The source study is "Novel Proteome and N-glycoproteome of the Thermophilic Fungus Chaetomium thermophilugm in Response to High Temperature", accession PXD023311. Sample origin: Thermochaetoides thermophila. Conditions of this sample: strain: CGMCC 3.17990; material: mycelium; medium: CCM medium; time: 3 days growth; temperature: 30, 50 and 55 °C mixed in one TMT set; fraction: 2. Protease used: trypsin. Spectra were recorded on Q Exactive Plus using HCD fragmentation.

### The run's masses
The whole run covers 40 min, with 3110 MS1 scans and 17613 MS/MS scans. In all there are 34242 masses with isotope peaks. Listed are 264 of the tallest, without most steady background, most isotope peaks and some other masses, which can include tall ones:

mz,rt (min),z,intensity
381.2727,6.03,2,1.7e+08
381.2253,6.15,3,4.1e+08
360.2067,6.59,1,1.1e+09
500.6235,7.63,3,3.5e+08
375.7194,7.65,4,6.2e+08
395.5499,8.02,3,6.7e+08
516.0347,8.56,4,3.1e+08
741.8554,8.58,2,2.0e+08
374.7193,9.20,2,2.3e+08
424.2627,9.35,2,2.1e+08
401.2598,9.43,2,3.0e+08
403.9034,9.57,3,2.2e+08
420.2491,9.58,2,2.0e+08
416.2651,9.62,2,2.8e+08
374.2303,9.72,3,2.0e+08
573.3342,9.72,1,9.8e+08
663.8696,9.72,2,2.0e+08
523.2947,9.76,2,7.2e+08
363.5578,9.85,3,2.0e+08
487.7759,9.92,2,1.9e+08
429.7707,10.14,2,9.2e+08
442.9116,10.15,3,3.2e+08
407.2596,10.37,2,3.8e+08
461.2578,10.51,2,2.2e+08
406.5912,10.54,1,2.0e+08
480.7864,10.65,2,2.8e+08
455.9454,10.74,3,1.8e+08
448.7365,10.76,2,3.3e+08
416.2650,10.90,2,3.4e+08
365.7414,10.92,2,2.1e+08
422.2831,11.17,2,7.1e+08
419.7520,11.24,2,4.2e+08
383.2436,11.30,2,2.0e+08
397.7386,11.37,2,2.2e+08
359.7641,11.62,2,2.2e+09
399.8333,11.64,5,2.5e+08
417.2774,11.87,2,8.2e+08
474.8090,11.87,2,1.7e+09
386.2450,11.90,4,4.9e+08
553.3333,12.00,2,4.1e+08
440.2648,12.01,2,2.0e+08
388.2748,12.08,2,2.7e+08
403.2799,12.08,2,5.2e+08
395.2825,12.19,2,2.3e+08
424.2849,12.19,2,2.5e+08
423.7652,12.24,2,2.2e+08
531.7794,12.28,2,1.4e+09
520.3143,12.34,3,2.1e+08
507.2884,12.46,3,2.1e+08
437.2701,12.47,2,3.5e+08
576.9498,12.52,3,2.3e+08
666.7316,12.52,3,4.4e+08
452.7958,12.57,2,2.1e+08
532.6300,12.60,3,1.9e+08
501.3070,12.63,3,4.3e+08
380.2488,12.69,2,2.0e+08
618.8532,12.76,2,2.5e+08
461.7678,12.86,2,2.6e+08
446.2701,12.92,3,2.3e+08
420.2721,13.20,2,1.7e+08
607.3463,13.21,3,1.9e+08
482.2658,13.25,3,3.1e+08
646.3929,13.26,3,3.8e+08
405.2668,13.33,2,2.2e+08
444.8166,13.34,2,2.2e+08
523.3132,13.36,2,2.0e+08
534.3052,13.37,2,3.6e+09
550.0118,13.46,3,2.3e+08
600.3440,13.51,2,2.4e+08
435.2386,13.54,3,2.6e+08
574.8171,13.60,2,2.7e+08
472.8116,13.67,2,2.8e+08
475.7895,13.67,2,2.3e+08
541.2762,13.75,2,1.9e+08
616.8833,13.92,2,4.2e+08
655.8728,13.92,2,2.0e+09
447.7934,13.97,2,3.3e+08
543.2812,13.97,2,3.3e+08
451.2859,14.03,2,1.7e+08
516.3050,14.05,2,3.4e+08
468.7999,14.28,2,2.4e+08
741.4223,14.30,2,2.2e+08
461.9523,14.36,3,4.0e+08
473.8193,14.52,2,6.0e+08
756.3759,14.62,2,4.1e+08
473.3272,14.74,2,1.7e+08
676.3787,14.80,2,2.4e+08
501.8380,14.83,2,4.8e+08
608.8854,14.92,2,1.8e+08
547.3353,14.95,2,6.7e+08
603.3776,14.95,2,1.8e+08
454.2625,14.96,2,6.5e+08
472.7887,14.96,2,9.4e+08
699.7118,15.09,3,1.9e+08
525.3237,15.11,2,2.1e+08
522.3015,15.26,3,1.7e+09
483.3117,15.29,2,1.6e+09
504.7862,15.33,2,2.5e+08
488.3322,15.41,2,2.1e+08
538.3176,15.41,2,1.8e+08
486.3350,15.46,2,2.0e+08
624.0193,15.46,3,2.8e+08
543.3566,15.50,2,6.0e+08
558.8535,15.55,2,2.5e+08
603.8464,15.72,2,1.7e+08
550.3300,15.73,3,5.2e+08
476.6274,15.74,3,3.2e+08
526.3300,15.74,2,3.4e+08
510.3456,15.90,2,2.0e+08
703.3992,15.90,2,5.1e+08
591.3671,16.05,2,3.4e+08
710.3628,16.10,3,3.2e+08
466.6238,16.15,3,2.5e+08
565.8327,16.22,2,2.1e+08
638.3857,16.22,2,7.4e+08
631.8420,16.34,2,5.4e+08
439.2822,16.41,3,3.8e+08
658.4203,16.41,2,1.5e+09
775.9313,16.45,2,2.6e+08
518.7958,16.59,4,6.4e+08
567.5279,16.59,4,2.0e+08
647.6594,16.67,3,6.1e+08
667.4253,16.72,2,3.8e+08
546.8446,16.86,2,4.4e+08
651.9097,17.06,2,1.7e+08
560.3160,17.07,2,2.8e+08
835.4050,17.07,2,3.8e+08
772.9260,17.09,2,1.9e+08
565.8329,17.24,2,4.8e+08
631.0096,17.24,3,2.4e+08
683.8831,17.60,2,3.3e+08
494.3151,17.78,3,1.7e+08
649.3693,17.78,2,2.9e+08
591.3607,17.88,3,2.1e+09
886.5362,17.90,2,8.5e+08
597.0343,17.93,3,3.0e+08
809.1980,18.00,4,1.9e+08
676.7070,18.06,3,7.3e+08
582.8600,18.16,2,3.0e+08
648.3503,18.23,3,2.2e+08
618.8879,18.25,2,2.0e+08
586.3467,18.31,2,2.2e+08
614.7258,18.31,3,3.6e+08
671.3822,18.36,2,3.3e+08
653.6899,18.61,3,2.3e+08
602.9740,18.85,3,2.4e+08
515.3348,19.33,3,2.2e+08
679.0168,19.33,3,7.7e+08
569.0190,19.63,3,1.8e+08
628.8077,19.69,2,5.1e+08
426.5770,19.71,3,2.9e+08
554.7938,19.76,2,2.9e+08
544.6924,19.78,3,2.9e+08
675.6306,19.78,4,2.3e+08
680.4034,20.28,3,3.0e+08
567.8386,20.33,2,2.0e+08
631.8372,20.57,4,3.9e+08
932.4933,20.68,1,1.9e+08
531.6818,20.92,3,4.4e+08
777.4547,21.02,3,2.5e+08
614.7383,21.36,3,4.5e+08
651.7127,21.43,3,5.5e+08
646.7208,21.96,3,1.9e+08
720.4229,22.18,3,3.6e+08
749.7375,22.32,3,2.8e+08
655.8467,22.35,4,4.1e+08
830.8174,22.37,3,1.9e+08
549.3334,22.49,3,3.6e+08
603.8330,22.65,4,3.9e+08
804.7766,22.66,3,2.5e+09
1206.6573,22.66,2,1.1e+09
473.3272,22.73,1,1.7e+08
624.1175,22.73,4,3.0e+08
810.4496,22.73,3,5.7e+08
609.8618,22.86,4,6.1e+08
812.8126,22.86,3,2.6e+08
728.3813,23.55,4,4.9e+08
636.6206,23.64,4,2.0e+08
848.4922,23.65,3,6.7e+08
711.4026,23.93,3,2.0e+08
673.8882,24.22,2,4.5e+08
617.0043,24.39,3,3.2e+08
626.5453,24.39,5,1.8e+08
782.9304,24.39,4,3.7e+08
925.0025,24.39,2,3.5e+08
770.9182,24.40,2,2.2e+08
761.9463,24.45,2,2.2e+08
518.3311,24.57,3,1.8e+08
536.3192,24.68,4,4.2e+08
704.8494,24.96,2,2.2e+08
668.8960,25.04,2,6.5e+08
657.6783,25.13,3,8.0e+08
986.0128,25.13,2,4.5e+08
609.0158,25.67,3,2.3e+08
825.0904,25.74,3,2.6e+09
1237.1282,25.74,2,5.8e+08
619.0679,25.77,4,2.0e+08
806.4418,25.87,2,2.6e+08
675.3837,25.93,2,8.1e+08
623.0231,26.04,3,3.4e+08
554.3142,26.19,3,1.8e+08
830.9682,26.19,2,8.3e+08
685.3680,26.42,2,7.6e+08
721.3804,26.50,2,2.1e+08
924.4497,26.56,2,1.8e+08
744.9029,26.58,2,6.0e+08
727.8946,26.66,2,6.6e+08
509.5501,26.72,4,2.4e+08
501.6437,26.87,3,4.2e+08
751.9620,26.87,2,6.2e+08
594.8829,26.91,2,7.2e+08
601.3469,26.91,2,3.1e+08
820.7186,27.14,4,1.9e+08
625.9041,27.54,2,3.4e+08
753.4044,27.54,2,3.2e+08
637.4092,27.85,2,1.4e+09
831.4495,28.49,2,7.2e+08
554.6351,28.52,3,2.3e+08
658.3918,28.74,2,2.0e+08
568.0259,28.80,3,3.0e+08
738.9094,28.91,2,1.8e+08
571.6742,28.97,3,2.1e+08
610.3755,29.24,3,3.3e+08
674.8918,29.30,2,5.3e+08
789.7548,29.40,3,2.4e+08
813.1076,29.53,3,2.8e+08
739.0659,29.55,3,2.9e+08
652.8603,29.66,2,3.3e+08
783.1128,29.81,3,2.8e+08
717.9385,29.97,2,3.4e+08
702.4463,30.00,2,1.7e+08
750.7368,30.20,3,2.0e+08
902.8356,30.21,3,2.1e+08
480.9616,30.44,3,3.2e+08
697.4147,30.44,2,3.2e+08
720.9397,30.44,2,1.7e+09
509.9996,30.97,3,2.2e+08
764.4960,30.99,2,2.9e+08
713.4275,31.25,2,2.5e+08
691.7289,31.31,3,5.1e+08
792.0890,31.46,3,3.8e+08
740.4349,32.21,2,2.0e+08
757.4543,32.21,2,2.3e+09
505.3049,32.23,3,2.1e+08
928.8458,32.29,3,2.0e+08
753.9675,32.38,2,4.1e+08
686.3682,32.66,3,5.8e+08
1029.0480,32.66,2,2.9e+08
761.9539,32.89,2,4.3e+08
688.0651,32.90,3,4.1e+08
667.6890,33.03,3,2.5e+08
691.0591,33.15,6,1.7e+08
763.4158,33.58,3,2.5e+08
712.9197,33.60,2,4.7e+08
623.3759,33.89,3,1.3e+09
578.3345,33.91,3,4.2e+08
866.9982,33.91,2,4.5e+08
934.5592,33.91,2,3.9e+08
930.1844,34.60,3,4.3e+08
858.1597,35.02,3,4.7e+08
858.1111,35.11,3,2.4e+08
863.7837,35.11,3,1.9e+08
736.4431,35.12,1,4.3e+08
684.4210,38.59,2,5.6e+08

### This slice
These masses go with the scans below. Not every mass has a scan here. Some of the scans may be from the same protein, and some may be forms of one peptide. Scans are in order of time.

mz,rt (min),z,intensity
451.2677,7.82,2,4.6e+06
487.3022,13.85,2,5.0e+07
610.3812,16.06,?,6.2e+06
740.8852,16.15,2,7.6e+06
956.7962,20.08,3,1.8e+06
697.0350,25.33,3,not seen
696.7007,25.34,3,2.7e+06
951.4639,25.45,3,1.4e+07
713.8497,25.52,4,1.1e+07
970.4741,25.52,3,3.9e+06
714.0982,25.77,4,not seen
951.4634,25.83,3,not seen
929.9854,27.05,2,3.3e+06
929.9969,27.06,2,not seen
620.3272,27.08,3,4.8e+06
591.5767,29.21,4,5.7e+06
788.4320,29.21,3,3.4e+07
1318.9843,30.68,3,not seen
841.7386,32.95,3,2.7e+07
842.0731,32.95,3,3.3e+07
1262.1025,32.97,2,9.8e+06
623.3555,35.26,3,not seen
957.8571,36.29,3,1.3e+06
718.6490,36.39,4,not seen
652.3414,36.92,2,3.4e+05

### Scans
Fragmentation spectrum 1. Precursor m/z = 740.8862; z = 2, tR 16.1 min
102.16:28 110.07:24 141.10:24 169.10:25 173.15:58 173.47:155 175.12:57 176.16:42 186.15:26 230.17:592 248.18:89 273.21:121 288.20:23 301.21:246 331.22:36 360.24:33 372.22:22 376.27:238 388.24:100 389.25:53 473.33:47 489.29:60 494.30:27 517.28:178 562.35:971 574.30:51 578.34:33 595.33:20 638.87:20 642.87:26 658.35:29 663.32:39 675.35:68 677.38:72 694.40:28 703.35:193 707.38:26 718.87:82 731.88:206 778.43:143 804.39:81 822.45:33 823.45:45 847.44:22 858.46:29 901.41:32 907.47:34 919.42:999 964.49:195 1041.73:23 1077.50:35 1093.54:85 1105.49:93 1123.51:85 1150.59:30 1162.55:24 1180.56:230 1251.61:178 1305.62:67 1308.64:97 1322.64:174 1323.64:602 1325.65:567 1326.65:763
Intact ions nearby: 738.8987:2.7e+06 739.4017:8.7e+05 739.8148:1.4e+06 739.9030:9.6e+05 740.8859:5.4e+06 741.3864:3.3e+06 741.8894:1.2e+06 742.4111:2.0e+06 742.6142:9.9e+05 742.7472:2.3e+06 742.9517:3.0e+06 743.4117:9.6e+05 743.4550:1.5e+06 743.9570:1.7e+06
Candidate: [+229.1629]-ASEGETDWK[+229.1629], probability 0.99
Peak annotations: 376.27 y(1); 562.35 y(2); 677.38 y(3); 778.43 y(4); 907.47 y(5); 964.49 y(6); 1093.54 y(7); 1180.56 y(8); 301.21 b(1); 388.24 b(2); 517.28 b(3); 574.30 b(4); 703.35 b(5); 804.39 b(6); 919.42 b(7); 1105.49 b(8); 1162.55 y(8)-H2O; 901.41 b(7)-H2O; 273.21 a(1); 360.24 a(2); 489.29 a(3); 675.35 a(5); 1077.50 a(8); 731.88 parent-H2O^2; 230.17 whole tag

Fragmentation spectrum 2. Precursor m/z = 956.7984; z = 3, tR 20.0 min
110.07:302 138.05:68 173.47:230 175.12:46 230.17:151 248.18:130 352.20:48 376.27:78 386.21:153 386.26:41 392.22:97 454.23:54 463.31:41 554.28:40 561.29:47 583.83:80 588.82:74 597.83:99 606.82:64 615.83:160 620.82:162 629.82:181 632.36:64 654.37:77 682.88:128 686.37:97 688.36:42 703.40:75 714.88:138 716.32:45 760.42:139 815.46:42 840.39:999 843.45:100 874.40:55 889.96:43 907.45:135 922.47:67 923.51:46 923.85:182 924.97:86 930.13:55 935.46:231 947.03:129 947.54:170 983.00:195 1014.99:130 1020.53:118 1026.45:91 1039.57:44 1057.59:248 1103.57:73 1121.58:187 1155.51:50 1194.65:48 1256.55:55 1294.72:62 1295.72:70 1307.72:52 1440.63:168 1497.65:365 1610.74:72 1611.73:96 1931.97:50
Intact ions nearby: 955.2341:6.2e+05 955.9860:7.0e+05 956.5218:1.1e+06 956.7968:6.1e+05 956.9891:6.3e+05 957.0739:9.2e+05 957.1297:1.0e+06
Candidate: [+229.1629]-TGPFAGM[+15.9949]ITHLGPSTEADPNQDNPR, probability 0.99
Peak annotations: 175.12 y(1); 386.21 y(3); 840.39 y(7); 1026.45 y(9); 1155.51 y(10); 1256.55 y(11); 1440.63 y(13); 1497.65 y(14); 1610.74 y(15); 874.40 y(16)^2; 632.36 b(4); 703.40 b(5); 760.42 b(6); 907.45 b(7); 1020.53 b(8); 1121.58 b(9); 629.82 b(10)^2; 686.37 b(11)^2; 714.88 b(12)^2; 1014.99 b(18)^2; 843.45 b(7)-CH4SO; 1057.59 b(9)-CH4SO; 1103.57 b(9)-H2O; 1194.65 b(10)-CH4SO; 620.82 b(10)-H2O^2; 1307.72 b(11)-CH4SO; 935.46 parent-CH4SO^3; 352.20 internal-ITH; 110.07 immonium H; 230.17 whole tag; 1611.73 y(15) isotope

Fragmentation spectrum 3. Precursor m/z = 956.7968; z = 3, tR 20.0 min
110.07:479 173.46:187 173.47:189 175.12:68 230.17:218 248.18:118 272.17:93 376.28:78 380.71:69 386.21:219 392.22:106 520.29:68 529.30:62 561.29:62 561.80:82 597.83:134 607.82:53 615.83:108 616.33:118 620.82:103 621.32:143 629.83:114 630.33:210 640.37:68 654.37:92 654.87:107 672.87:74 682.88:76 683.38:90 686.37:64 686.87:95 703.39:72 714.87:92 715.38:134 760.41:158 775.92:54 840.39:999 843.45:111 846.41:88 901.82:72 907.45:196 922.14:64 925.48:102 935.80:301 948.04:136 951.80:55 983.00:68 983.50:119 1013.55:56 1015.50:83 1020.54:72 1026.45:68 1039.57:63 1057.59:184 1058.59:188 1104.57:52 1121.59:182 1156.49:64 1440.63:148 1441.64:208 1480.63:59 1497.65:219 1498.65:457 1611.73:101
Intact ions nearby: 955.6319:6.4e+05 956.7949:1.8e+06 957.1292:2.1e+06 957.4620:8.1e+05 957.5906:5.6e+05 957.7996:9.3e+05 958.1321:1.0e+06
The same precursor as scan 2 and at about the same time. Recurring here: that scan's b(11)^2, b(12)^2, y(1), y(3), y(7), y(9), y(13) and y(14).
Candidate: [+229.1629]-TGPFAGM[+15.9949]ITHLGPSTEADPNQDNPR, probability 0.99
Peak annotations: 175.12 y(1); 272.17 y(2); 386.21 y(3); 840.39 y(7); 1026.45 y(9); 1440.63 y(13); 1497.65 y(14); 703.39 b(5); 760.41 b(6); 907.45 b(7); 1020.54 b(8); 1121.59 b(9); 629.83 b(10)^2; 686.37 b(11)^2; 714.87 b(12)^2; 1480.63 y(14)-NH3; 843.45 b(7)-CH4SO; 1057.59 b(9)-CH4SO; 620.82 b(10)-H2O^2; 110.07 immonium H; 230.17 whole tag; 621.32 b(10)-H2O^2 isotope; 686.87 b(11)^2 isotope; 715.38 b(12)^2 isotope; 1058.59 b(9)-CH4SO isotope; 1441.64 y(13) isotope

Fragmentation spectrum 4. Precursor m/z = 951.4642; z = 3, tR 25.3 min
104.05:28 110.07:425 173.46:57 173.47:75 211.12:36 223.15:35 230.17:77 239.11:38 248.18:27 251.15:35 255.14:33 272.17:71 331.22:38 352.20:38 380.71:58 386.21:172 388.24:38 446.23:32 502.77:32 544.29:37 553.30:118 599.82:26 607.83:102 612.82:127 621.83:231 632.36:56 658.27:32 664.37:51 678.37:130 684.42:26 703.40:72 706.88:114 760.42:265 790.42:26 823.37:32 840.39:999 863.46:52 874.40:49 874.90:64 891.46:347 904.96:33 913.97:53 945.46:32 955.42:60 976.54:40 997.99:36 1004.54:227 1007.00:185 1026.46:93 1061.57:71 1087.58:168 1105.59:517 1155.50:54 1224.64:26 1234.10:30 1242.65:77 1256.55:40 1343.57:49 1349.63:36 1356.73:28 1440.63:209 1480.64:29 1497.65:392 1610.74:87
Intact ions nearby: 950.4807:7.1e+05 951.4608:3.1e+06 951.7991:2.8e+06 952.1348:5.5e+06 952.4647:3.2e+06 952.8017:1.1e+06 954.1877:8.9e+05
Relative to scan 3, this peptide measures about 16.00 Da lighter. The peaks in common include scan 3's b(5), b(6), y(2), y(3), y(7), y(9), y(13) and y(14). Shifted by that mass, divided by the ion's charge: scan 3's b(7) to 891.46, b(8) to 1004.54, b(9) to 1105.59, b(10)^2 to 621.83, b(11)^2 to 678.37.
Candidate: [+229.1629]-TGPFAGMITHLGPSTEADPNQDNPR, probability 0.99
Peak annotations: 272.17 y(2); 386.21 y(3); 840.39 y(7); 955.42 y(8); 1026.46 y(9); 1155.50 y(10); 1256.55 y(11); 1343.57 y(12); 1440.63 y(13); 1497.65 y(14); 1610.74 y(15); 874.40 y(16)^2; 331.22 b(1); 388.24 b(2); 632.36 b(4); 703.40 b(5); 760.42 b(6); 891.46 b(7); 1004.54 b(8); 1105.59 b(9); 1242.65 b(10); 621.83 b(10)^2; 678.37 b(11)^2; 706.88 b(12)^2; 913.97 b(16)^2; 1007.00 b(18)^2; 1234.10 b(22)^2; 255.14 y(2)-NH3; 823.37 y(7)-NH3; 1087.58 b(9)-H2O; 1224.64 b(10)-H2O; 612.82 b(10)-H2O^2; 904.96 b(16)-H2O^2; 997.99 b(18)-H2O^2; 863.46 a(7); 976.54 a(8); 945.46 parent-H2O^3; 211.12 internal-TH-CO; 223.15 internal-HL-CO; 239.11 internal-TH; 251.15 internal-HL; 352.20 internal-ITH; 104.05 immonium M; 110.07 immonium H; 230.17 whole tag; 874.90 y(16)^2 isotope

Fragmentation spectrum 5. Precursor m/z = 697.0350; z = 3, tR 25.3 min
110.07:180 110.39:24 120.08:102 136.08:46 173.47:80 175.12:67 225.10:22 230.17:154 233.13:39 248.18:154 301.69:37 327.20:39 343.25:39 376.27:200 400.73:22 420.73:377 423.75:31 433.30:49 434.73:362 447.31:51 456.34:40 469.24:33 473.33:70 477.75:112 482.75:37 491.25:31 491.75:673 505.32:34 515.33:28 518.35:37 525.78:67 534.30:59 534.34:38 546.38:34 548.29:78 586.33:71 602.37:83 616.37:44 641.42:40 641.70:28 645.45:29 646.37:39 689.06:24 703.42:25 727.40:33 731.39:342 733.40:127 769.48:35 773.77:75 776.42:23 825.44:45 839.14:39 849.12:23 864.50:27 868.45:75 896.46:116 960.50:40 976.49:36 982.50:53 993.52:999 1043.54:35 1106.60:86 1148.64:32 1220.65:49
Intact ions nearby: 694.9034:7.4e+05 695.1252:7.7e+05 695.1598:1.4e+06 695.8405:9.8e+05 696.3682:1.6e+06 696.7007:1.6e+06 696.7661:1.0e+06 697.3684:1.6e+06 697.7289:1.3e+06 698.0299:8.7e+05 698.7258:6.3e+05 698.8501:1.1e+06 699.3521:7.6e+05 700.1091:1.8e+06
Candidate: [+229.1629]-LIC[+57.0215]DHNIPYSMVQIR isolated at M+1, probability 0.99
Peak annotations: 175.12 y(1); 515.33 y(4); 646.37 y(5); 733.40 y(6); 896.46 y(7); 993.52 y(8); 1106.60 y(9); 1220.65 y(10); 343.25 b(1); 456.34 b(2); 616.37 b(3); 731.39 b(4); 868.45 b(5); 434.73 b(5)^2; 982.50 b(6); 491.75 b(6)^2; 548.29 b(7)^2; 976.49 y(8)-NH3; 482.75 b(6)-H2O^2; 110.07 immonium H; 136.08 immonium Y; 230.17 whole tag

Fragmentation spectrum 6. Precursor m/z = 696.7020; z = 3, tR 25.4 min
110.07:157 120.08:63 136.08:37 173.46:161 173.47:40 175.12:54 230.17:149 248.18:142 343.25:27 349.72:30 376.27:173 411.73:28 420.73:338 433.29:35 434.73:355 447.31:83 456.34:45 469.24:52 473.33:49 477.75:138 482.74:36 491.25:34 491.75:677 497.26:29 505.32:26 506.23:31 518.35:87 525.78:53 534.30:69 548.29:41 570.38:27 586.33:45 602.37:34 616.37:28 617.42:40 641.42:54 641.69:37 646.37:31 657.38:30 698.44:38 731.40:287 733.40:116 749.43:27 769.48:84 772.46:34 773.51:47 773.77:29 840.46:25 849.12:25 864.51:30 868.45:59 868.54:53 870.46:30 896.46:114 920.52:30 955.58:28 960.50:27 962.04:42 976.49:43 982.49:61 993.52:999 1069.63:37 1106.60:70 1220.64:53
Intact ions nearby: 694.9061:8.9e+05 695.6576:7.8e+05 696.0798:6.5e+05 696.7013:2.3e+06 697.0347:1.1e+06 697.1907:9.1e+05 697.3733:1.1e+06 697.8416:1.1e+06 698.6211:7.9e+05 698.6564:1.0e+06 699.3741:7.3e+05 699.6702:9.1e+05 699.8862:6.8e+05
Candidate: [+229.1629]-LIC[+57.0215]DHNIPYSMVQIR, probability 0.99
Peak annotations: 175.12 y(1); 646.37 y(5); 733.40 y(6); 896.46 y(7); 993.52 y(8); 497.26 y(8)^2; 1106.60 y(9); 1220.64 y(10); 343.25 b(1); 456.34 b(2); 616.37 b(3); 731.40 b(4); 868.45 b(5); 434.73 b(5)^2; 982.49 b(6); 491.75 b(6)^2; 548.29 b(7)^2; 976.49 y(8)-NH3; 482.74 b(6)-H2O^2; 840.46 a(5); 110.07 immonium H; 136.08 immonium Y; 230.17 whole tag

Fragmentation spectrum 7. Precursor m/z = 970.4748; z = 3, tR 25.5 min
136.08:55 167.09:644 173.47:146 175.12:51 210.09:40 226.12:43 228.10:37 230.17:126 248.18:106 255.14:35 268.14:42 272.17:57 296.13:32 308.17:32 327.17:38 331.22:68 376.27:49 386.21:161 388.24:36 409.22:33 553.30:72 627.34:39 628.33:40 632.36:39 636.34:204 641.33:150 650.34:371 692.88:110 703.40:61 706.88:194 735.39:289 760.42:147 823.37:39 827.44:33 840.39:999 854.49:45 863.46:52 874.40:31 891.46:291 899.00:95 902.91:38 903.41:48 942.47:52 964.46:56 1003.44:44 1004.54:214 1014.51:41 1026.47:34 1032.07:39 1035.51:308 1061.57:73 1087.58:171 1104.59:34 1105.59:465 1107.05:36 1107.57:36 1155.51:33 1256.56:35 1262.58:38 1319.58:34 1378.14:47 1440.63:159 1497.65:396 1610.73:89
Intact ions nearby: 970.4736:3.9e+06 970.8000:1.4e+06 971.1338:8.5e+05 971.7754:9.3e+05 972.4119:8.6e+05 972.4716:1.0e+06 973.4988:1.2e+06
Relative to scan 4, the neutral mass is about 57.03 Da heavier. The peaks in common include scan 4's y(2), y(3), y(7), y(10), y(11), y(13), y(14) and y(15). Moved by the same mass, divided by the ion's charge: scan 4's b(10)^2 to 650.34, b(11)^2 to 706.88, b(12)^2 to 735.39, b(16)^2 to 942.47, b(18)^2 to 1035.51.
Candidate: [+229.1629]-TGPFAGMITH[+57.0215]LGPSTEADPNQDNPR, probability 0.90
Peak annotations: 175.12 y(1); 272.17 y(2); 386.21 y(3); 840.39 y(7); 1155.51 y(10); 1256.56 y(11); 1440.63 y(13); 1497.65 y(14); 1610.73 y(15); 902.91 y(16)^2; 331.22 b(1); 388.24 b(2); 632.36 b(4); 703.40 b(5); 760.42 b(6); 891.46 b(7); 1004.54 b(8); 1105.59 b(9); 650.34 b(10)^2; 706.88 b(11)^2; 735.39 b(12)^2; 827.44 b(14)^2; 942.47 b(16)^2; 1035.51 b(18)^2; 255.14 y(2)-NH3; 823.37 y(7)-NH3; 1087.58 b(9)-H2O; 641.33 b(10)-H2O^2; 863.46 a(7); 268.14 internal-TH[+57.0215]-CO; 296.13 internal-TH[+57.0215]; 308.17 internal-H[+57.0215]L; 409.22 internal-ITH[+57.0215]; 230.17 whole tag; 903.41 y(16)^2 isotope

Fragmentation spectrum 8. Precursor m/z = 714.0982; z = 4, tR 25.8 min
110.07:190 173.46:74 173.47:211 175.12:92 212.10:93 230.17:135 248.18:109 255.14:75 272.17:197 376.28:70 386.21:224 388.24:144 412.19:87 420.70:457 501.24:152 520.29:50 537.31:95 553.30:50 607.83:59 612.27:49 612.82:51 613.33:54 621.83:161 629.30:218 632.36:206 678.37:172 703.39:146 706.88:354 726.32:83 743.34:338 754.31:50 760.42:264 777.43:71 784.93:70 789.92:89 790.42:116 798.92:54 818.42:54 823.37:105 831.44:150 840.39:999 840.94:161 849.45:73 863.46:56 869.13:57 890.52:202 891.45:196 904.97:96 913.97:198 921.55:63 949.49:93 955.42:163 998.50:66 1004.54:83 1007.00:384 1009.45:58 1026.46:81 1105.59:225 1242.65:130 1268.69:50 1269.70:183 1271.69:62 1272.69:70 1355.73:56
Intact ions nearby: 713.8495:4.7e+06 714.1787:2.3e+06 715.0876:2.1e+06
Candidate: [+229.1629]-TGPFAGMITHLGPSTEADPNQDNPR isolated at M+1, probability 0.99
Peak annotations: 175.12 y(1); 272.17 y(2); 386.21 y(3); 501.24 y(4); 629.30 y(5); 743.34 y(6); 840.39 y(7); 420.70 y(7)^2; 955.42 y(8); 1026.46 y(9); 388.24 b(2); 632.36 b(4); 703.39 b(5); 760.42 b(6); 891.45 b(7); 1004.54 b(8); 1105.59 b(9); 1242.65 b(10); 621.83 b(10)^2; 1355.73 b(11); 678.37 b(11)^2; 706.88 b(12)^2; 798.92 b(14)^2; 849.45 b(15)^2; 913.97 b(16)^2; 949.49 b(17)^2; 1007.00 b(18)^2; 255.14 y(2)-NH3; 612.27 y(5)-NH3; 726.32 y(6)-NH3; 823.37 y(7)-NH3; 412.19 y(7)-NH3^2; 612.82 b(10)-H2O^2; 789.92 b(14)-H2O^2; 904.97 b(16)-H2O^2; 863.46 a(7); 212.10 internal-PN; 110.07 immonium H; 230.17 whole tag; 613.33 b(10)-H2O^2 isotope; 790.42 b(14)-H2O^2 isotope

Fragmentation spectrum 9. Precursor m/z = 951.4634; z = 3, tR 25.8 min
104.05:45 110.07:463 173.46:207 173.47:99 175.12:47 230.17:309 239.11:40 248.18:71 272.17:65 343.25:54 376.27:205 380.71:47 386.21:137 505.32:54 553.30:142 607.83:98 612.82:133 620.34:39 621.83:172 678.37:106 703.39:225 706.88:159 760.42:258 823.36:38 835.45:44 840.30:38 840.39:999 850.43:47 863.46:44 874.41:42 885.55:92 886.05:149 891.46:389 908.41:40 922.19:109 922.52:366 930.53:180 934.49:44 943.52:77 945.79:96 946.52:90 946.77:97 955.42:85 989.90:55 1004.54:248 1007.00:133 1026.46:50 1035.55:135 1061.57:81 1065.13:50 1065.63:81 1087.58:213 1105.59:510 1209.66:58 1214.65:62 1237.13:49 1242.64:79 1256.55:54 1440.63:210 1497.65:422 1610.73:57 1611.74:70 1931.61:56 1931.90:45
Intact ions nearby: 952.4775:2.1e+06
Same precursor as scan 4. The peaks in common include that scan's y(7), y(8), y(9), y(11), y(13), y(14), y(15) and y(16)^2.
Candidate: [+229.1629]-TGPFAGMITHLGPSTEADPNQDNPR, probability 0.99
Peak annotations: 175.12 y(1); 272.17 y(2); 386.21 y(3); 840.39 y(7); 955.42 y(8); 1026.46 y(9); 1256.55 y(11); 1440.63 y(13); 1497.65 y(14); 1610.73 y(15); 874.41 y(16)^2; 703.39 b(5); 760.42 b(6); 891.46 b(7); 1004.54 b(8); 1105.59 b(9); 1242.64 b(10); 621.83 b(10)^2; 678.37 b(11)^2; 706.88 b(12)^2; 1007.00 b(18)^2; 823.36 y(7)-NH3; 1087.58 b(9)-H2O; 612.82 b(10)-H2O^2; 863.46 a(7); 1214.65 a(10); 945.79 parent-NH3^3; 239.11 internal-TH; 104.05 immonium M; 110.07 immonium H; 230.17 whole tag; 1611.74 y(15) isotope

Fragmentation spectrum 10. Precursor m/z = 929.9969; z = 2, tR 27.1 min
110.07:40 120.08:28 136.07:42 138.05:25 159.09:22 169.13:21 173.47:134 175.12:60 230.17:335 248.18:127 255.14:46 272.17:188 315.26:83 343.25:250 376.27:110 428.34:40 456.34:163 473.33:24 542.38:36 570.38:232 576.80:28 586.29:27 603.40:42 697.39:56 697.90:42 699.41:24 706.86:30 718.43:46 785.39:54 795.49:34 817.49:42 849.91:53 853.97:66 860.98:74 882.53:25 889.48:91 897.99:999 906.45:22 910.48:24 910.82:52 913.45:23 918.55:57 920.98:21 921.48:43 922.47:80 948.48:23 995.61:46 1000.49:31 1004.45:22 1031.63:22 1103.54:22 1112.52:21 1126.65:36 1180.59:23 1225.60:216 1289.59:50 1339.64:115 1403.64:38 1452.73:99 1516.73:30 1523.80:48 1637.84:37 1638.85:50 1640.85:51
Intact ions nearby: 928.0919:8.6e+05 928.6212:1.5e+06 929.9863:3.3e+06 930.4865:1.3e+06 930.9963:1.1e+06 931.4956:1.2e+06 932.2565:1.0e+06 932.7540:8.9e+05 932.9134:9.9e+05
Candidate: [+229.1629]-LINPQSLMM[+15.9949]GQEPR, probability 0.85; [+229.1629]-LINPQSLM[+15.9949]MGQEPR, probability 0.05
Peak annotations (top candidate): 175.12 y(1); 272.17 y(2); 586.29 y(5); 1289.59 y(11); 1403.64 y(12); 1516.73 y(13); 343.25 b(1); 456.34 b(2); 570.38 b(3); 795.49 b(5); 882.53 b(6); 995.61 b(7); 1126.65 b(8); 255.14 y(2)-NH3; 913.45 y(8)-CH4SO; 1000.49 y(9)-CH4SO; 1225.60 y(11)-CH4SO; 1339.64 y(12)-CH4SO; 1452.73 y(13)-CH4SO; 1523.80 b(12)-CH4SO; 315.26 a(1); 428.34 a(2); 542.38 a(3); 897.99 parent-CH4SO^2; 920.98 parent-H2O^2; 921.48 parent-NH3^2; 230.17 whole tag

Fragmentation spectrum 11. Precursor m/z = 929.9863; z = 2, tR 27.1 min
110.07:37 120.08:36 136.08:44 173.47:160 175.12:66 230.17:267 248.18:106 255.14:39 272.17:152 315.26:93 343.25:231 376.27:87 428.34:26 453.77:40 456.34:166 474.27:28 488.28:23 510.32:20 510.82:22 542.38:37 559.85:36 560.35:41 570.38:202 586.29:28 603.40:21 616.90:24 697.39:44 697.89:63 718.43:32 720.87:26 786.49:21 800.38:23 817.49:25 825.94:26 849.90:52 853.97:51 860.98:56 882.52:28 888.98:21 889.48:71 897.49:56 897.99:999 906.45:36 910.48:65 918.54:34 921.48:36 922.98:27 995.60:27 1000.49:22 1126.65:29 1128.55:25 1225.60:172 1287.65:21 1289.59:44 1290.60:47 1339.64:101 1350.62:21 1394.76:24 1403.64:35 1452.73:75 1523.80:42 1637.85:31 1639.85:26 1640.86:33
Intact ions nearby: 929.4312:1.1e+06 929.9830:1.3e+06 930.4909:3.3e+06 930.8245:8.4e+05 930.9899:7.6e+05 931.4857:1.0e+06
Same precursor as scan 10 and at about the same time. Shared peaks include that scan's b(6), b(7), b(8), y(1), y(2), y(5), y(11) and y(12).
Candidate: [+229.1629]-LINPQSLMM[+15.9949]GQEPR, probability 0.90; [+229.1629]-LINPQSLM[+15.9949]MGQEPR, probability 0.05
Peak annotations (top candidate): 175.12 y(1); 272.17 y(2); 586.29 y(5); 1289.59 y(11); 1403.64 y(12); 343.25 b(1); 456.34 b(2); 570.38 b(3); 882.52 b(6); 995.60 b(7); 1126.65 b(8); 255.14 y(2)-NH3; 1000.49 y(9)-CH4SO; 1128.55 y(10)-CH4SO; 1225.60 y(11)-CH4SO; 1339.64 y(12)-CH4SO; 1452.73 y(13)-CH4SO; 1394.76 b(11)-CH4SO; 1523.80 b(12)-CH4SO; 315.26 a(1); 428.34 a(2); 542.38 a(3); 897.99 parent-CH4SO^2; 921.48 parent-NH3^2; 230.17 whole tag; 1290.60 y(11) isotope

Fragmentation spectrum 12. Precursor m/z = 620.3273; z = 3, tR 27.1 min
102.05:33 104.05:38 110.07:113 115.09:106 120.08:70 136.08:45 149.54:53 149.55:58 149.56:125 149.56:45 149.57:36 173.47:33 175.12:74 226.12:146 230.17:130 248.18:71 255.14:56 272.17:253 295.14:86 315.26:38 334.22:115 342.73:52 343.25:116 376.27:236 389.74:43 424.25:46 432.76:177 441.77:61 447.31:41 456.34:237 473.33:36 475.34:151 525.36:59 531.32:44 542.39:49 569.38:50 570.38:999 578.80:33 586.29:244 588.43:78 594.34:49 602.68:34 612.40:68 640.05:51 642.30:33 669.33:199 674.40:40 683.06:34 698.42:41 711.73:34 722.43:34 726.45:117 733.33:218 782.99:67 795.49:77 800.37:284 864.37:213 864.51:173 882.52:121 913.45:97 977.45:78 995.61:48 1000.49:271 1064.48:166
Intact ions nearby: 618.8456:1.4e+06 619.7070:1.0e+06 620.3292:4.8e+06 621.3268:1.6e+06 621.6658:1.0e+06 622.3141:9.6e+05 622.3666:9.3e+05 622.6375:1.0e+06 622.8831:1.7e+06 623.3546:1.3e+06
Same neutral mass as scan 11, at another charge and at about the same time. The peaks in common include scan 11's b(1), b(2), b(3), b(6), b(7), y(1), y(2) and y(5).
Candidate: [+229.1629]-LINPQSLMM[+15.9949]GQEPR, probability 0.98
Peak annotations: 175.12 y(1); 272.17 y(2); 586.29 y(5); 733.33 y(6); 864.37 y(7); 977.45 y(8); 1064.48 y(9); 343.25 b(1); 456.34 b(2); 570.38 b(3); 795.49 b(5); 882.52 b(6); 995.61 b(7); 255.14 y(2)-NH3; 669.33 y(6)-CH4SO; 800.37 y(7)-CH4SO; 913.45 y(8)-CH4SO; 1000.49 y(9)-CH4SO; 864.51 b(6)-H2O; 315.26 a(1); 542.39 a(3); 226.12 internal-PQ; 102.05 immonium E; 104.05 immonium M; 230.17 whole tag

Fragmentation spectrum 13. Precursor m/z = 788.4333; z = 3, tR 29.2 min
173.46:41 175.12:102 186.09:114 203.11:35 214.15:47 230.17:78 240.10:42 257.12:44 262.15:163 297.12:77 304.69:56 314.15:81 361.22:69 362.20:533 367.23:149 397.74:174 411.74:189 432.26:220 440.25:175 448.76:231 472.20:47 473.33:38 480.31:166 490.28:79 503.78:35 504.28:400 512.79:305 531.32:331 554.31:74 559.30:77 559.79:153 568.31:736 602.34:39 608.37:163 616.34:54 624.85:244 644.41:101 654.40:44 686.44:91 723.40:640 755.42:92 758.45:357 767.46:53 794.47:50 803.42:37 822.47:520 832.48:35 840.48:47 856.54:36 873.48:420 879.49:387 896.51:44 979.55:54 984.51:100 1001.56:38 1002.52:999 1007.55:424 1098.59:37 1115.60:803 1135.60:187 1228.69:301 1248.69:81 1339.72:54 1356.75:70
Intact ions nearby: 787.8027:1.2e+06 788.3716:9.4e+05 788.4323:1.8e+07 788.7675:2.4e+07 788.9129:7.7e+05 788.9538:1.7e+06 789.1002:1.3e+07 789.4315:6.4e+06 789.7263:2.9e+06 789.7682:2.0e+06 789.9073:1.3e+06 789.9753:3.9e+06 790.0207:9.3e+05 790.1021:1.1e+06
Candidate: [+229.1629]-HLQDVGQQLIEDNIVAVSR, probability 0.99
Peak annotations: 175.12 y(1); 262.15 y(2); 361.22 y(3); 432.26 y(4); 531.32 y(5); 644.41 y(6); 758.45 y(7); 873.48 y(8); 1002.52 y(9); 1115.60 y(10); 1228.69 y(11); 1356.75 y(12); 367.23 b(1); 480.31 b(2); 608.37 b(3); 304.69 b(3)^2; 723.40 b(4); 362.20 b(4)^2; 822.47 b(5); 411.74 b(5)^2; 879.49 b(6); 440.25 b(6)^2; 1007.55 b(7); 504.28 b(7)^2; 1135.60 b(8); 568.31 b(8)^2; 1248.69 b(9); 624.85 b(9)^2; 803.42 b(12)^2; 984.51 y(9)-H2O; 1098.59 y(10)-NH3; 1339.72 y(12)-NH3; 559.30 b(8)-H2O^2; 559.79 b(8)-NH3^2; 616.34 b(9)-NH3^2; 794.47 a(5); 979.55 a(7); 186.09 internal-GQ; 257.12 internal-QQ; 314.15 internal-GQQ; 472.20 internal-IEDN; 230.17 whole tag

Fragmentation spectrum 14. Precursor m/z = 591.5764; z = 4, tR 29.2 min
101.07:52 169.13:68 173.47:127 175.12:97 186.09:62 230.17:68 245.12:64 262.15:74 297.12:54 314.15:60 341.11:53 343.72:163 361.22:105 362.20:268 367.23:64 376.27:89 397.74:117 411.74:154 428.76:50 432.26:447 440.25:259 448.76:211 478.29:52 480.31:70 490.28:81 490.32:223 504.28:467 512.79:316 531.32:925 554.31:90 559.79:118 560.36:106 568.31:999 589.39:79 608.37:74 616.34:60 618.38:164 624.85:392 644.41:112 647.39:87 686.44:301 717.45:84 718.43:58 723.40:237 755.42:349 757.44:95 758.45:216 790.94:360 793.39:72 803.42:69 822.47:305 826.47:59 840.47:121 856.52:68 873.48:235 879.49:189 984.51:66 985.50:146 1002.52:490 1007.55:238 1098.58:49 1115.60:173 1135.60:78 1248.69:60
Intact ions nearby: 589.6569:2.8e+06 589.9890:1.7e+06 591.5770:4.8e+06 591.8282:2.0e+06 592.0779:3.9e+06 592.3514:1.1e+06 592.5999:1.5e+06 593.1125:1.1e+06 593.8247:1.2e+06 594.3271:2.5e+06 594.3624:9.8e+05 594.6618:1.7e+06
Same neutral mass as scan 13, in a different charge state and at about the same time. Recurring here: that scan's y(3), y(4), y(5), y(6), y(7), y(8), y(9) and y(10).
Candidate: [+229.1629]-HLQDVGQQLIEDNIVAVSR, probability 0.99
Peak annotations: 175.12 y(1); 262.15 y(2); 361.22 y(3); 432.26 y(4); 531.32 y(5); 644.41 y(6); 758.45 y(7); 873.48 y(8); 1002.52 y(9); 1115.60 y(10); 367.23 b(1); 480.31 b(2); 608.37 b(3); 723.40 b(4); 362.20 b(4)^2; 822.47 b(5); 411.74 b(5)^2; 879.49 b(6); 440.25 b(6)^2; 1007.55 b(7); 504.28 b(7)^2; 1135.60 b(8); 568.31 b(8)^2; 1248.69 b(9); 624.85 b(9)^2; 803.42 b(12)^2; 245.12 y(2)-NH3; 984.51 y(9)-H2O; 985.50 y(9)-NH3; 1098.58 y(10)-NH3; 559.79 b(8)-NH3^2; 616.34 b(9)-NH3^2; 186.09 internal-GQ; 314.15 internal-GQQ; 101.07 immonium Q; 230.17 whole tag

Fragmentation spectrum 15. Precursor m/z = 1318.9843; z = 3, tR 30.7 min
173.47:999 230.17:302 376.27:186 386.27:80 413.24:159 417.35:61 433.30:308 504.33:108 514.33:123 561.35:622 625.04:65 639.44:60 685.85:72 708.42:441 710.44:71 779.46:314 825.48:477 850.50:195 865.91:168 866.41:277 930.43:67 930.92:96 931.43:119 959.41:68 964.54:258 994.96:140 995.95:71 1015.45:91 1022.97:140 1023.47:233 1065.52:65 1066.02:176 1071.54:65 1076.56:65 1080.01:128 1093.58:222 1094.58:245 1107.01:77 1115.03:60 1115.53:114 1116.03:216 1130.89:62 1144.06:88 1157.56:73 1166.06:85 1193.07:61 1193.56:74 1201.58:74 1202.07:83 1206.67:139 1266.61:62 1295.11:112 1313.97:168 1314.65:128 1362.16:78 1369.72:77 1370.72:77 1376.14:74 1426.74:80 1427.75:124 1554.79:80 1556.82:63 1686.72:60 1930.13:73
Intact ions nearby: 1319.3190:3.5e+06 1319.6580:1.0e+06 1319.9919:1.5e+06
Candidate: [+229.1629]-RQPVDMNTAAGMNDEQGLATAQGYIENAAFGAGK[+229.1629], probability 0.99
Peak annotations: 376.27 y(1); 433.30 y(2); 504.33 y(3); 561.35 y(4); 708.42 y(5); 779.46 y(6); 850.50 y(7); 964.54 y(8); 1093.58 y(9); 1206.67 y(10); 1369.72 y(11); 1426.74 y(12); 1554.79 y(13); 1115.53 y(31)^3; 386.27 b(1); 514.33 b(2); 710.44 b(4); 825.48 b(5); 413.24 b(5)^2; 1370.72 b(11); 685.85 b(11)^2; 865.91 b(14)^2; 930.43 b(15)^2; 1022.97 b(17)^2; 1115.03 b(19)^2; 1076.56 y(9)-NH3; 230.17 whole tag; 866.41 b(14)^2 isotope; 930.92 b(15)^2 isotope; 931.43 b(15)^2 2nd isotope; 1023.47 b(17)^2 isotope; 1094.58 y(9) isotope; 1427.75 y(12) isotope

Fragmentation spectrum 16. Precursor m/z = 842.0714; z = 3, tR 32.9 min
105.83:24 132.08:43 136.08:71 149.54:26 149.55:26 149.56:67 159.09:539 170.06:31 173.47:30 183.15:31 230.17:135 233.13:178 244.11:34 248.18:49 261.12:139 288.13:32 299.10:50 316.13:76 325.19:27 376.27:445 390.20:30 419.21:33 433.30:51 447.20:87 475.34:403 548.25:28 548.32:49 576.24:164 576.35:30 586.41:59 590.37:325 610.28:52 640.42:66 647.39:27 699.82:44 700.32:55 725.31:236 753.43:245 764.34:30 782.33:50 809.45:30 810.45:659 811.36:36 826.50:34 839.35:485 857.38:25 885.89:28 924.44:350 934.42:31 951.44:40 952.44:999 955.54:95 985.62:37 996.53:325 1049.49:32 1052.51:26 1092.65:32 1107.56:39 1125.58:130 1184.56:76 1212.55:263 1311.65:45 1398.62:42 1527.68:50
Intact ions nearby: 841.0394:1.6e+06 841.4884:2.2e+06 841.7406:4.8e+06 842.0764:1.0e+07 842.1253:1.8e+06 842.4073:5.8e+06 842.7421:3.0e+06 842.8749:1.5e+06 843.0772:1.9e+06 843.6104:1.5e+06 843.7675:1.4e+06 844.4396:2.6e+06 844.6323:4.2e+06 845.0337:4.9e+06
Candidate: [+229.1629]-C[+57.0215]GYN[+0.9840]GGLPYWEWGYDVK[+229.1629] isolated at M+1, probability 0.90
Peak annotations: 376.27 y(1); 475.34 y(2); 590.37 y(3); 753.43 y(4); 810.45 y(5); 996.53 y(6); 1125.58 y(7); 1311.65 y(8); 390.20 b(1); 610.28 b(3); 725.31 b(4); 782.33 b(5); 839.35 b(6); 952.44 b(7); 1049.49 b(8); 1212.55 b(9); 1398.62 b(10); 1527.68 b(11); 1107.56 y(7)-H2O; 934.42 b(7)-H2O; 811.36 a(6); 924.44 a(7); 1184.56 a(9); 233.13 internal-PY-CO; 244.11 internal-WG; 261.12 internal-PY; 288.13 internal-WE-CO; 316.13 internal-WE; 325.19 internal-GGLP; 447.20 internal-PYW; 576.24 internal-PYWE; 136.08 immonium Y; 159.09 immonium W; 230.17 whole tag

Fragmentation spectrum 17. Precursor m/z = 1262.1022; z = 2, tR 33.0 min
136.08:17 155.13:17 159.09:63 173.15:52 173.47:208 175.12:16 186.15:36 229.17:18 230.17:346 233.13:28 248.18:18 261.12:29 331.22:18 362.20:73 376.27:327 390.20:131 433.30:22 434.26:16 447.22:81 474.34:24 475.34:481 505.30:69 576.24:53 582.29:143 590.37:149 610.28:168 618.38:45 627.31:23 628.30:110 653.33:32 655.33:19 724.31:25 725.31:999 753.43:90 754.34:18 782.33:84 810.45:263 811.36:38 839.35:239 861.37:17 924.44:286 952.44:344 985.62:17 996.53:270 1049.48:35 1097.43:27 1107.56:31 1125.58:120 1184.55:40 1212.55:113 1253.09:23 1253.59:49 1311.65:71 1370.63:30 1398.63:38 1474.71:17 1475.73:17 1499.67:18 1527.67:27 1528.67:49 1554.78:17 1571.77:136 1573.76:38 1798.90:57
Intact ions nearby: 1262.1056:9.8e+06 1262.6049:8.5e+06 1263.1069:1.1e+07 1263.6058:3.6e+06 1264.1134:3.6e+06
Candidate: [+229.1629]-C[+57.0215]GYN[+0.9840]GGLPYWEWGYDVK[+229.1629], probability 0.99
Peak annotations: 376.27 y(1); 475.34 y(2); 590.37 y(3); 753.43 y(4); 810.45 y(5); 996.53 y(6); 1125.58 y(7); 1311.65 y(8); 1474.71 y(9); 1571.77 y(10); 1798.90 y(13); 390.20 b(1); 447.22 b(2); 610.28 b(3); 725.31 b(4); 782.33 b(5); 839.35 b(6); 952.44 b(7); 1049.48 b(8); 1212.55 b(9); 1398.63 b(10); 1527.67 b(11); 1107.56 y(7)-H2O; 362.20 a(1); 582.29 a(3); 754.34 a(5); 811.36 a(6); 924.44 a(7); 1184.55 a(9); 1370.63 a(10); 1499.67 a(11); 1253.09 parent-H2O^2; 1253.59 parent-NH3^2; 233.13 internal-PY-CO; 261.12 internal-PY; 576.24 internal-PYWE; 136.08 immonium Y; 159.09 immonium W; 230.17 whole tag; 1528.67 b(11) isotope

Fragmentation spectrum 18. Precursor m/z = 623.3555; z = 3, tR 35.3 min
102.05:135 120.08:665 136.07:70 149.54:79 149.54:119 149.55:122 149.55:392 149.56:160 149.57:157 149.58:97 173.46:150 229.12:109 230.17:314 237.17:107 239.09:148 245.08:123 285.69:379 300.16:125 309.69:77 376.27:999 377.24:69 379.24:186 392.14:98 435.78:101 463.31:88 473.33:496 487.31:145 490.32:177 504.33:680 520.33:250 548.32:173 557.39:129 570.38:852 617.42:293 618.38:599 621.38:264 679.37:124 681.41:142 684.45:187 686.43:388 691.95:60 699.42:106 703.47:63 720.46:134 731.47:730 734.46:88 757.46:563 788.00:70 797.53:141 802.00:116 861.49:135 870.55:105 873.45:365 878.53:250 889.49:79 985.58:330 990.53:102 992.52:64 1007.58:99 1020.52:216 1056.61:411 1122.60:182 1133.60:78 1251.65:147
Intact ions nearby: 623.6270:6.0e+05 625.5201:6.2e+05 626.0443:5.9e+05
Candidate: [+229.1629]-FIQLFEDELQK[+229.1629], probability 0.99
Peak annotations: 376.27 y(1); 504.33 y(2); 617.42 y(3); 861.49 y(5); 990.53 y(6); 377.24 b(1); 490.32 b(2); 618.38 b(3); 731.47 b(4); 878.53 b(5); 1007.58 b(6); 1122.60 b(7); 1251.65 b(8); 487.31 y(2)-NH3; 703.47 a(4); 392.14 internal-FED; 102.05 immonium E; 120.08 immonium F; 230.17 whole tag

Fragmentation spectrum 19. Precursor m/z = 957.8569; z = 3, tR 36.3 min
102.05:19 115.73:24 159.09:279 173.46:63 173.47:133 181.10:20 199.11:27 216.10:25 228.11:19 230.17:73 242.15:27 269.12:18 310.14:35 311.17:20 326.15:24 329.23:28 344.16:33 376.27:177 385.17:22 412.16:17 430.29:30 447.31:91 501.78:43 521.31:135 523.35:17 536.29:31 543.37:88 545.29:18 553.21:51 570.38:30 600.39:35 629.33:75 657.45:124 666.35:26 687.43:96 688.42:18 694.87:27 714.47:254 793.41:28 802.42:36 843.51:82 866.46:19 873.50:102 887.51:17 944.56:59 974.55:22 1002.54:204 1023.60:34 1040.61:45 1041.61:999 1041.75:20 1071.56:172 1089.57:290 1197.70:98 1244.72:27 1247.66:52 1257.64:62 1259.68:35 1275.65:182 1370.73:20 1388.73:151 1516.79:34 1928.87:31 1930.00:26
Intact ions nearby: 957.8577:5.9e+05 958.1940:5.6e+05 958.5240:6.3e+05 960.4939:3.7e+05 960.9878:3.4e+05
Candidate: [+229.1629]-SLIGSWESWIQSAGVPTEGPLAK[+229.1629], probability 0.99
Peak annotations: 376.27 y(1); 447.31 y(2); 657.45 y(4); 329.23 y(4)^2; 714.47 y(5); 843.51 y(6); 944.56 y(7); 1041.61 y(8); 521.31 y(8)^2; 1197.70 y(10); 430.29 b(2); 543.37 b(3); 600.39 b(4); 687.43 b(5); 873.50 b(6); 1002.54 b(7); 1089.57 b(8); 1275.65 b(9); 1388.73 b(10); 1516.79 b(11); 1023.60 y(8)-H2O; 1071.56 b(8)-H2O; 1257.64 b(9)-H2O; 1370.73 b(10)-H2O; 974.55 a(7); 1247.66 a(9); 181.10 internal-PT-H2O; 199.11 internal-PT; 216.10 internal-QS; 242.15 internal-IQ; 344.16 internal-QSAG; 385.17 internal-PTEG; 102.05 immonium E; 159.09 immonium W; 230.17 whole tag

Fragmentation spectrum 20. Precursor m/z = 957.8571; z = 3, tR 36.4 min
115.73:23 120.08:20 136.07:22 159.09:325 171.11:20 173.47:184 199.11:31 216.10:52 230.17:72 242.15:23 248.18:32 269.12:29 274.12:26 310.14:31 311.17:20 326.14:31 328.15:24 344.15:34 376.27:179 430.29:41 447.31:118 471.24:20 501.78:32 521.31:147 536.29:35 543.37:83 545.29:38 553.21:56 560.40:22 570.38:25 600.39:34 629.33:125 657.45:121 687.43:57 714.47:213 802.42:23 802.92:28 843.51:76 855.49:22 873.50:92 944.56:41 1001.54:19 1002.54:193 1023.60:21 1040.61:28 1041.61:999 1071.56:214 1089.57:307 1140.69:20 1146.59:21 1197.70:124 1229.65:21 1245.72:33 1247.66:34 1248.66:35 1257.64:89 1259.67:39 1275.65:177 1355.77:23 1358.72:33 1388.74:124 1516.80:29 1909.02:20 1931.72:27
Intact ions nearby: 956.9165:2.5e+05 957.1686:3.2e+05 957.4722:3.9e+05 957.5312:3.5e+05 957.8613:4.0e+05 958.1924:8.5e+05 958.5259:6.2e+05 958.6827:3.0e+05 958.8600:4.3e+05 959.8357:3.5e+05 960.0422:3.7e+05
The same precursor as scan 19 and at about the same time. Shared peaks include that scan's y(2), y(4), y(5), y(6), y(7), y(8), y(8)^2 and y(10).
Candidate: [+229.1629]-SLIGSWESWIQSAGVPTEGPLAK[+229.1629], probability 0.99
Peak annotations: 376.27 y(1); 447.31 y(2); 560.40 y(3); 657.45 y(4); 714.47 y(5); 843.51 y(6); 944.56 y(7); 1041.61 y(8); 521.31 y(8)^2; 1140.69 y(9); 1197.70 y(10); 1355.77 y(12); 430.29 b(2); 543.37 b(3); 600.39 b(4); 873.50 b(6); 1002.54 b(7); 1089.57 b(8); 1275.65 b(9); 1388.74 b(10); 1516.80 b(11); 1023.60 y(8)-H2O; 855.49 b(6)-H2O; 1071.56 b(8)-H2O; 1257.64 b(9)-H2O; 1247.66 a(9); 171.11 internal-IG; 199.11 internal-PT; 216.10 internal-QS; 242.15 internal-IQ; 274.12 internal-SW; 310.14 internal-PTE-H2O; 328.15 internal-PTE; 344.15 internal-QSAG; 159.09 immonium W; 230.17 whole tag; 1248.66 a(9) isotope

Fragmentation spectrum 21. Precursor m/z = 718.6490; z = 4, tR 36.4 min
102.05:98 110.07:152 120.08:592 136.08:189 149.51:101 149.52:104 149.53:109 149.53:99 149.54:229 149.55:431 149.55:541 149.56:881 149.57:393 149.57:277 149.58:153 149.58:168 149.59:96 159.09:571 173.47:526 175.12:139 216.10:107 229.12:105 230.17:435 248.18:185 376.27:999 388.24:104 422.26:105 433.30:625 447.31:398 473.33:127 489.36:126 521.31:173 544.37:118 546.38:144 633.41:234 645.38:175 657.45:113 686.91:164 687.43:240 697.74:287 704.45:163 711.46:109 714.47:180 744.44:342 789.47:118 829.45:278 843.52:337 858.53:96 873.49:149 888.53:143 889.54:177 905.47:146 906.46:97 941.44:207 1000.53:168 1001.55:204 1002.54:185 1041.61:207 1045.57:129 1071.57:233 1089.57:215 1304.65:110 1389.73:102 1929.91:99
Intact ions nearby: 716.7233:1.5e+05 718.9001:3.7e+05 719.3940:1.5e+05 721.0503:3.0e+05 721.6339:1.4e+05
Same neutral mass as scan 20, at another charge and at about the same time. Recurring here: scan 20's b(8), y(1), y(2), y(4), y(5), y(6), y(8) and y(8)^2.
Candidate: [+229.1629]-SLIGSWESWIQSAGVPTEGPLAK[+229.1629], probability 0.90
Peak annotations: 376.27 y(1); 447.31 y(2); 657.45 y(4); 714.47 y(5); 843.52 y(6); 422.26 y(6)^2; 1041.61 y(8); 521.31 y(8)^2; 687.43 b(5); 873.49 b(6); 1002.54 b(7); 1089.57 b(8); 1071.57 b(8)-H2O; 216.10 internal-SAG; 102.05 immonium E; 159.09 immonium W; 230.17 whole tag

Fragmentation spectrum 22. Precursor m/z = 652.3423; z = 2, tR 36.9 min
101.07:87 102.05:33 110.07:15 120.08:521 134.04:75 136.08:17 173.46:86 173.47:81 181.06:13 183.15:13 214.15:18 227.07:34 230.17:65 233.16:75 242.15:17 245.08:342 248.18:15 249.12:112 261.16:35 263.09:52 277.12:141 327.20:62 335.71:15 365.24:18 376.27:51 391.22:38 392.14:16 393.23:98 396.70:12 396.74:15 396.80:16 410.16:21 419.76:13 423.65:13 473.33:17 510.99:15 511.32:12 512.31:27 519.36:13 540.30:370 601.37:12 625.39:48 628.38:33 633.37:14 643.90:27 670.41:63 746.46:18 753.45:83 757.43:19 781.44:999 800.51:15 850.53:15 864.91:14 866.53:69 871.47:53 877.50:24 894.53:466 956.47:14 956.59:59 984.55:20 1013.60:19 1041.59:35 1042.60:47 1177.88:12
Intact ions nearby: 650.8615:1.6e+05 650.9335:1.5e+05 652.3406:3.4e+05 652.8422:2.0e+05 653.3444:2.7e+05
Candidate: [+229.1629]-YFIQLFED, probability 0.99
Peak annotations: 134.04 y(1); 263.09 y(2); 410.16 y(3); 393.23 b(1); 540.30 b(2); 781.44 b(4); 894.53 b(5); 1041.59 b(6); 245.08 y(2)-H2O; 392.14 y(3)-H2O; 877.50 b(5)-NH3; 365.24 a(1); 512.31 a(2); 625.39 a(3); 753.45 a(4); 866.53 a(5); 1013.60 a(6); 214.15 internal-IQ-CO; 233.16 internal-FI-CO; 242.15 internal-IQ; 249.12 internal-FE-CO; 261.16 internal-FI; 277.12 internal-FE; 101.07 immonium Q; 102.05 immonium E; 120.08 immonium F; 136.08 immonium Y; 230.17 whole tag

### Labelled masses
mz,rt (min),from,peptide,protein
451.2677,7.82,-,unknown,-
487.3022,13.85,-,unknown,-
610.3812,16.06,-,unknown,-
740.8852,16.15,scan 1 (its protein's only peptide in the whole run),[+229.1629]-ASEGETDWK[+229.1629],tRNA methyltransferase-like protein (G0SGP2) (rests on one peptide)
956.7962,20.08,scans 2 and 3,[+229.1629]-TGPFAGM[+15.9949]ITHLGPSTEADPNQDNPR,Tyrosinase copper-binding domain-containing protein (G0S2W4)
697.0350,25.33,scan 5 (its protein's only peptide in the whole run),[+229.1629]-LIC[+57.0215]DHNIPYSMVQIR isolated at M+1,Translation initiation factor 3 C-terminal domain-containing protein (G0S810) (rests on one peptide)
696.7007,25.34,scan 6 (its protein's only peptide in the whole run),[+229.1629]-LIC[+57.0215]DHNIPYSMVQIR,Translation initiation factor 3 C-terminal domain-containing protein (G0S810) (rests on one peptide)
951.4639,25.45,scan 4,[+229.1629]-TGPFAGMITHLGPSTEADPNQDNPR,Tyrosinase copper-binding domain-containing protein (G0S2W4)
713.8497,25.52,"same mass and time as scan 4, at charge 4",[+229.1629]-TGPFAGMITHLGPSTEADPNQDNPR,Tyrosinase copper-binding domain-containing protein (G0S2W4)
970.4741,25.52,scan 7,[+229.1629]-TGPFAGMITH[+57.0215]LGPSTEADPNQDNPR,Tyrosinase copper-binding domain-containing protein (G0S2W4)
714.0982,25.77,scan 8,[+229.1629]-TGPFAGMITHLGPSTEADPNQDNPR isolated at M+1,Tyrosinase copper-binding domain-containing protein (G0S2W4)
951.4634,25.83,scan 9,[+229.1629]-TGPFAGMITHLGPSTEADPNQDNPR,Tyrosinase copper-binding domain-containing protein (G0S2W4)
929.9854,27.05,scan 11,[+229.1629]-LINPQSLMM[+15.9949]GQEPR (site uncertain),26S proteasome regulatory subunit rpn11-like protein (G0SC18)
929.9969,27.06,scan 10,[+229.1629]-LINPQSLMM[+15.9949]GQEPR (site uncertain),26S proteasome regulatory subunit rpn11-like protein (G0SC18)
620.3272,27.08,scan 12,[+229.1629]-LINPQSLMM[+15.9949]GQEPR,26S proteasome regulatory subunit rpn11-like protein (G0SC18)
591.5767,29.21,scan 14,[+229.1629]-HLQDVGQQLIEDNIVAVSR,26S proteasome regulatory subunit rpn11-like protein (G0SC18)
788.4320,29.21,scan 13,[+229.1629]-HLQDVGQQLIEDNIVAVSR,26S proteasome regulatory subunit rpn11-like protein (G0SC18)
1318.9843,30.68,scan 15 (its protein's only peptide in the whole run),[+229.1629]-RQPVDMNTAAGMNDEQGLATAQGYIENAAFGAGK[+229.1629],Putative 37S ribosomal protein (G0SGM5) (rests on one peptide)
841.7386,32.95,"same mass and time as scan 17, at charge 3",[+229.1629]-C[+57.0215]GYN[+0.9840]GGLPYWEWGYDVK[+229.1629],Tyrosinase copper-binding domain-containing protein (G0S2W4)
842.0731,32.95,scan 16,[+229.1629]-C[+57.0215]GYN[+0.9840]GGLPYWEWGYDVK[+229.1629] isolated at M+1,Tyrosinase copper-binding domain-containing protein (G0S2W4)
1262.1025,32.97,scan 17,[+229.1629]-C[+57.0215]GYN[+0.9840]GGLPYWEWGYDVK[+229.1629],Tyrosinase copper-binding domain-containing protein (G0S2W4)
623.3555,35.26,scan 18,[+229.1629]-FIQLFEDELQK[+229.1629],Tyrosinase copper-binding domain-containing protein (G0S2W4)
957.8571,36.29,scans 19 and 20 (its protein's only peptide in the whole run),[+229.1629]-SLIGSWESWIQSAGVPTEGPLAK[+229.1629],Siroheme synthase (G0SG25) (rests on one peptide)
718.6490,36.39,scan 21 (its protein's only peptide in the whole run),[+229.1629]-SLIGSWESWIQSAGVPTEGPLAK[+229.1629],Siroheme synthase (G0SG25) (rests on one peptide)
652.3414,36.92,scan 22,[+229.1629]-YFIQLFED,Tyrosinase copper-binding domain-containing protein (G0S2W4)

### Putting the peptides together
- Scans 2, 3, 4, 7, 8, 9, 16, 17, 18 and 22: 4 peptides of Tyrosinase copper-binding domain-containing protein (CTHT_0018720, G0S2W4, Chaetomium thermophilum). These scans cover residues 129-157 and 209-233 of its 382 residues.
- Scans 10, 11, 12, 13 and 14: 2 peptides of 26S proteasome regulatory subunit rpn11-like protein (CTHT_0055580, G0SC18, Chaetomium thermophilum). These scans cover residues 165-178 and 286-304 of its 337 residues.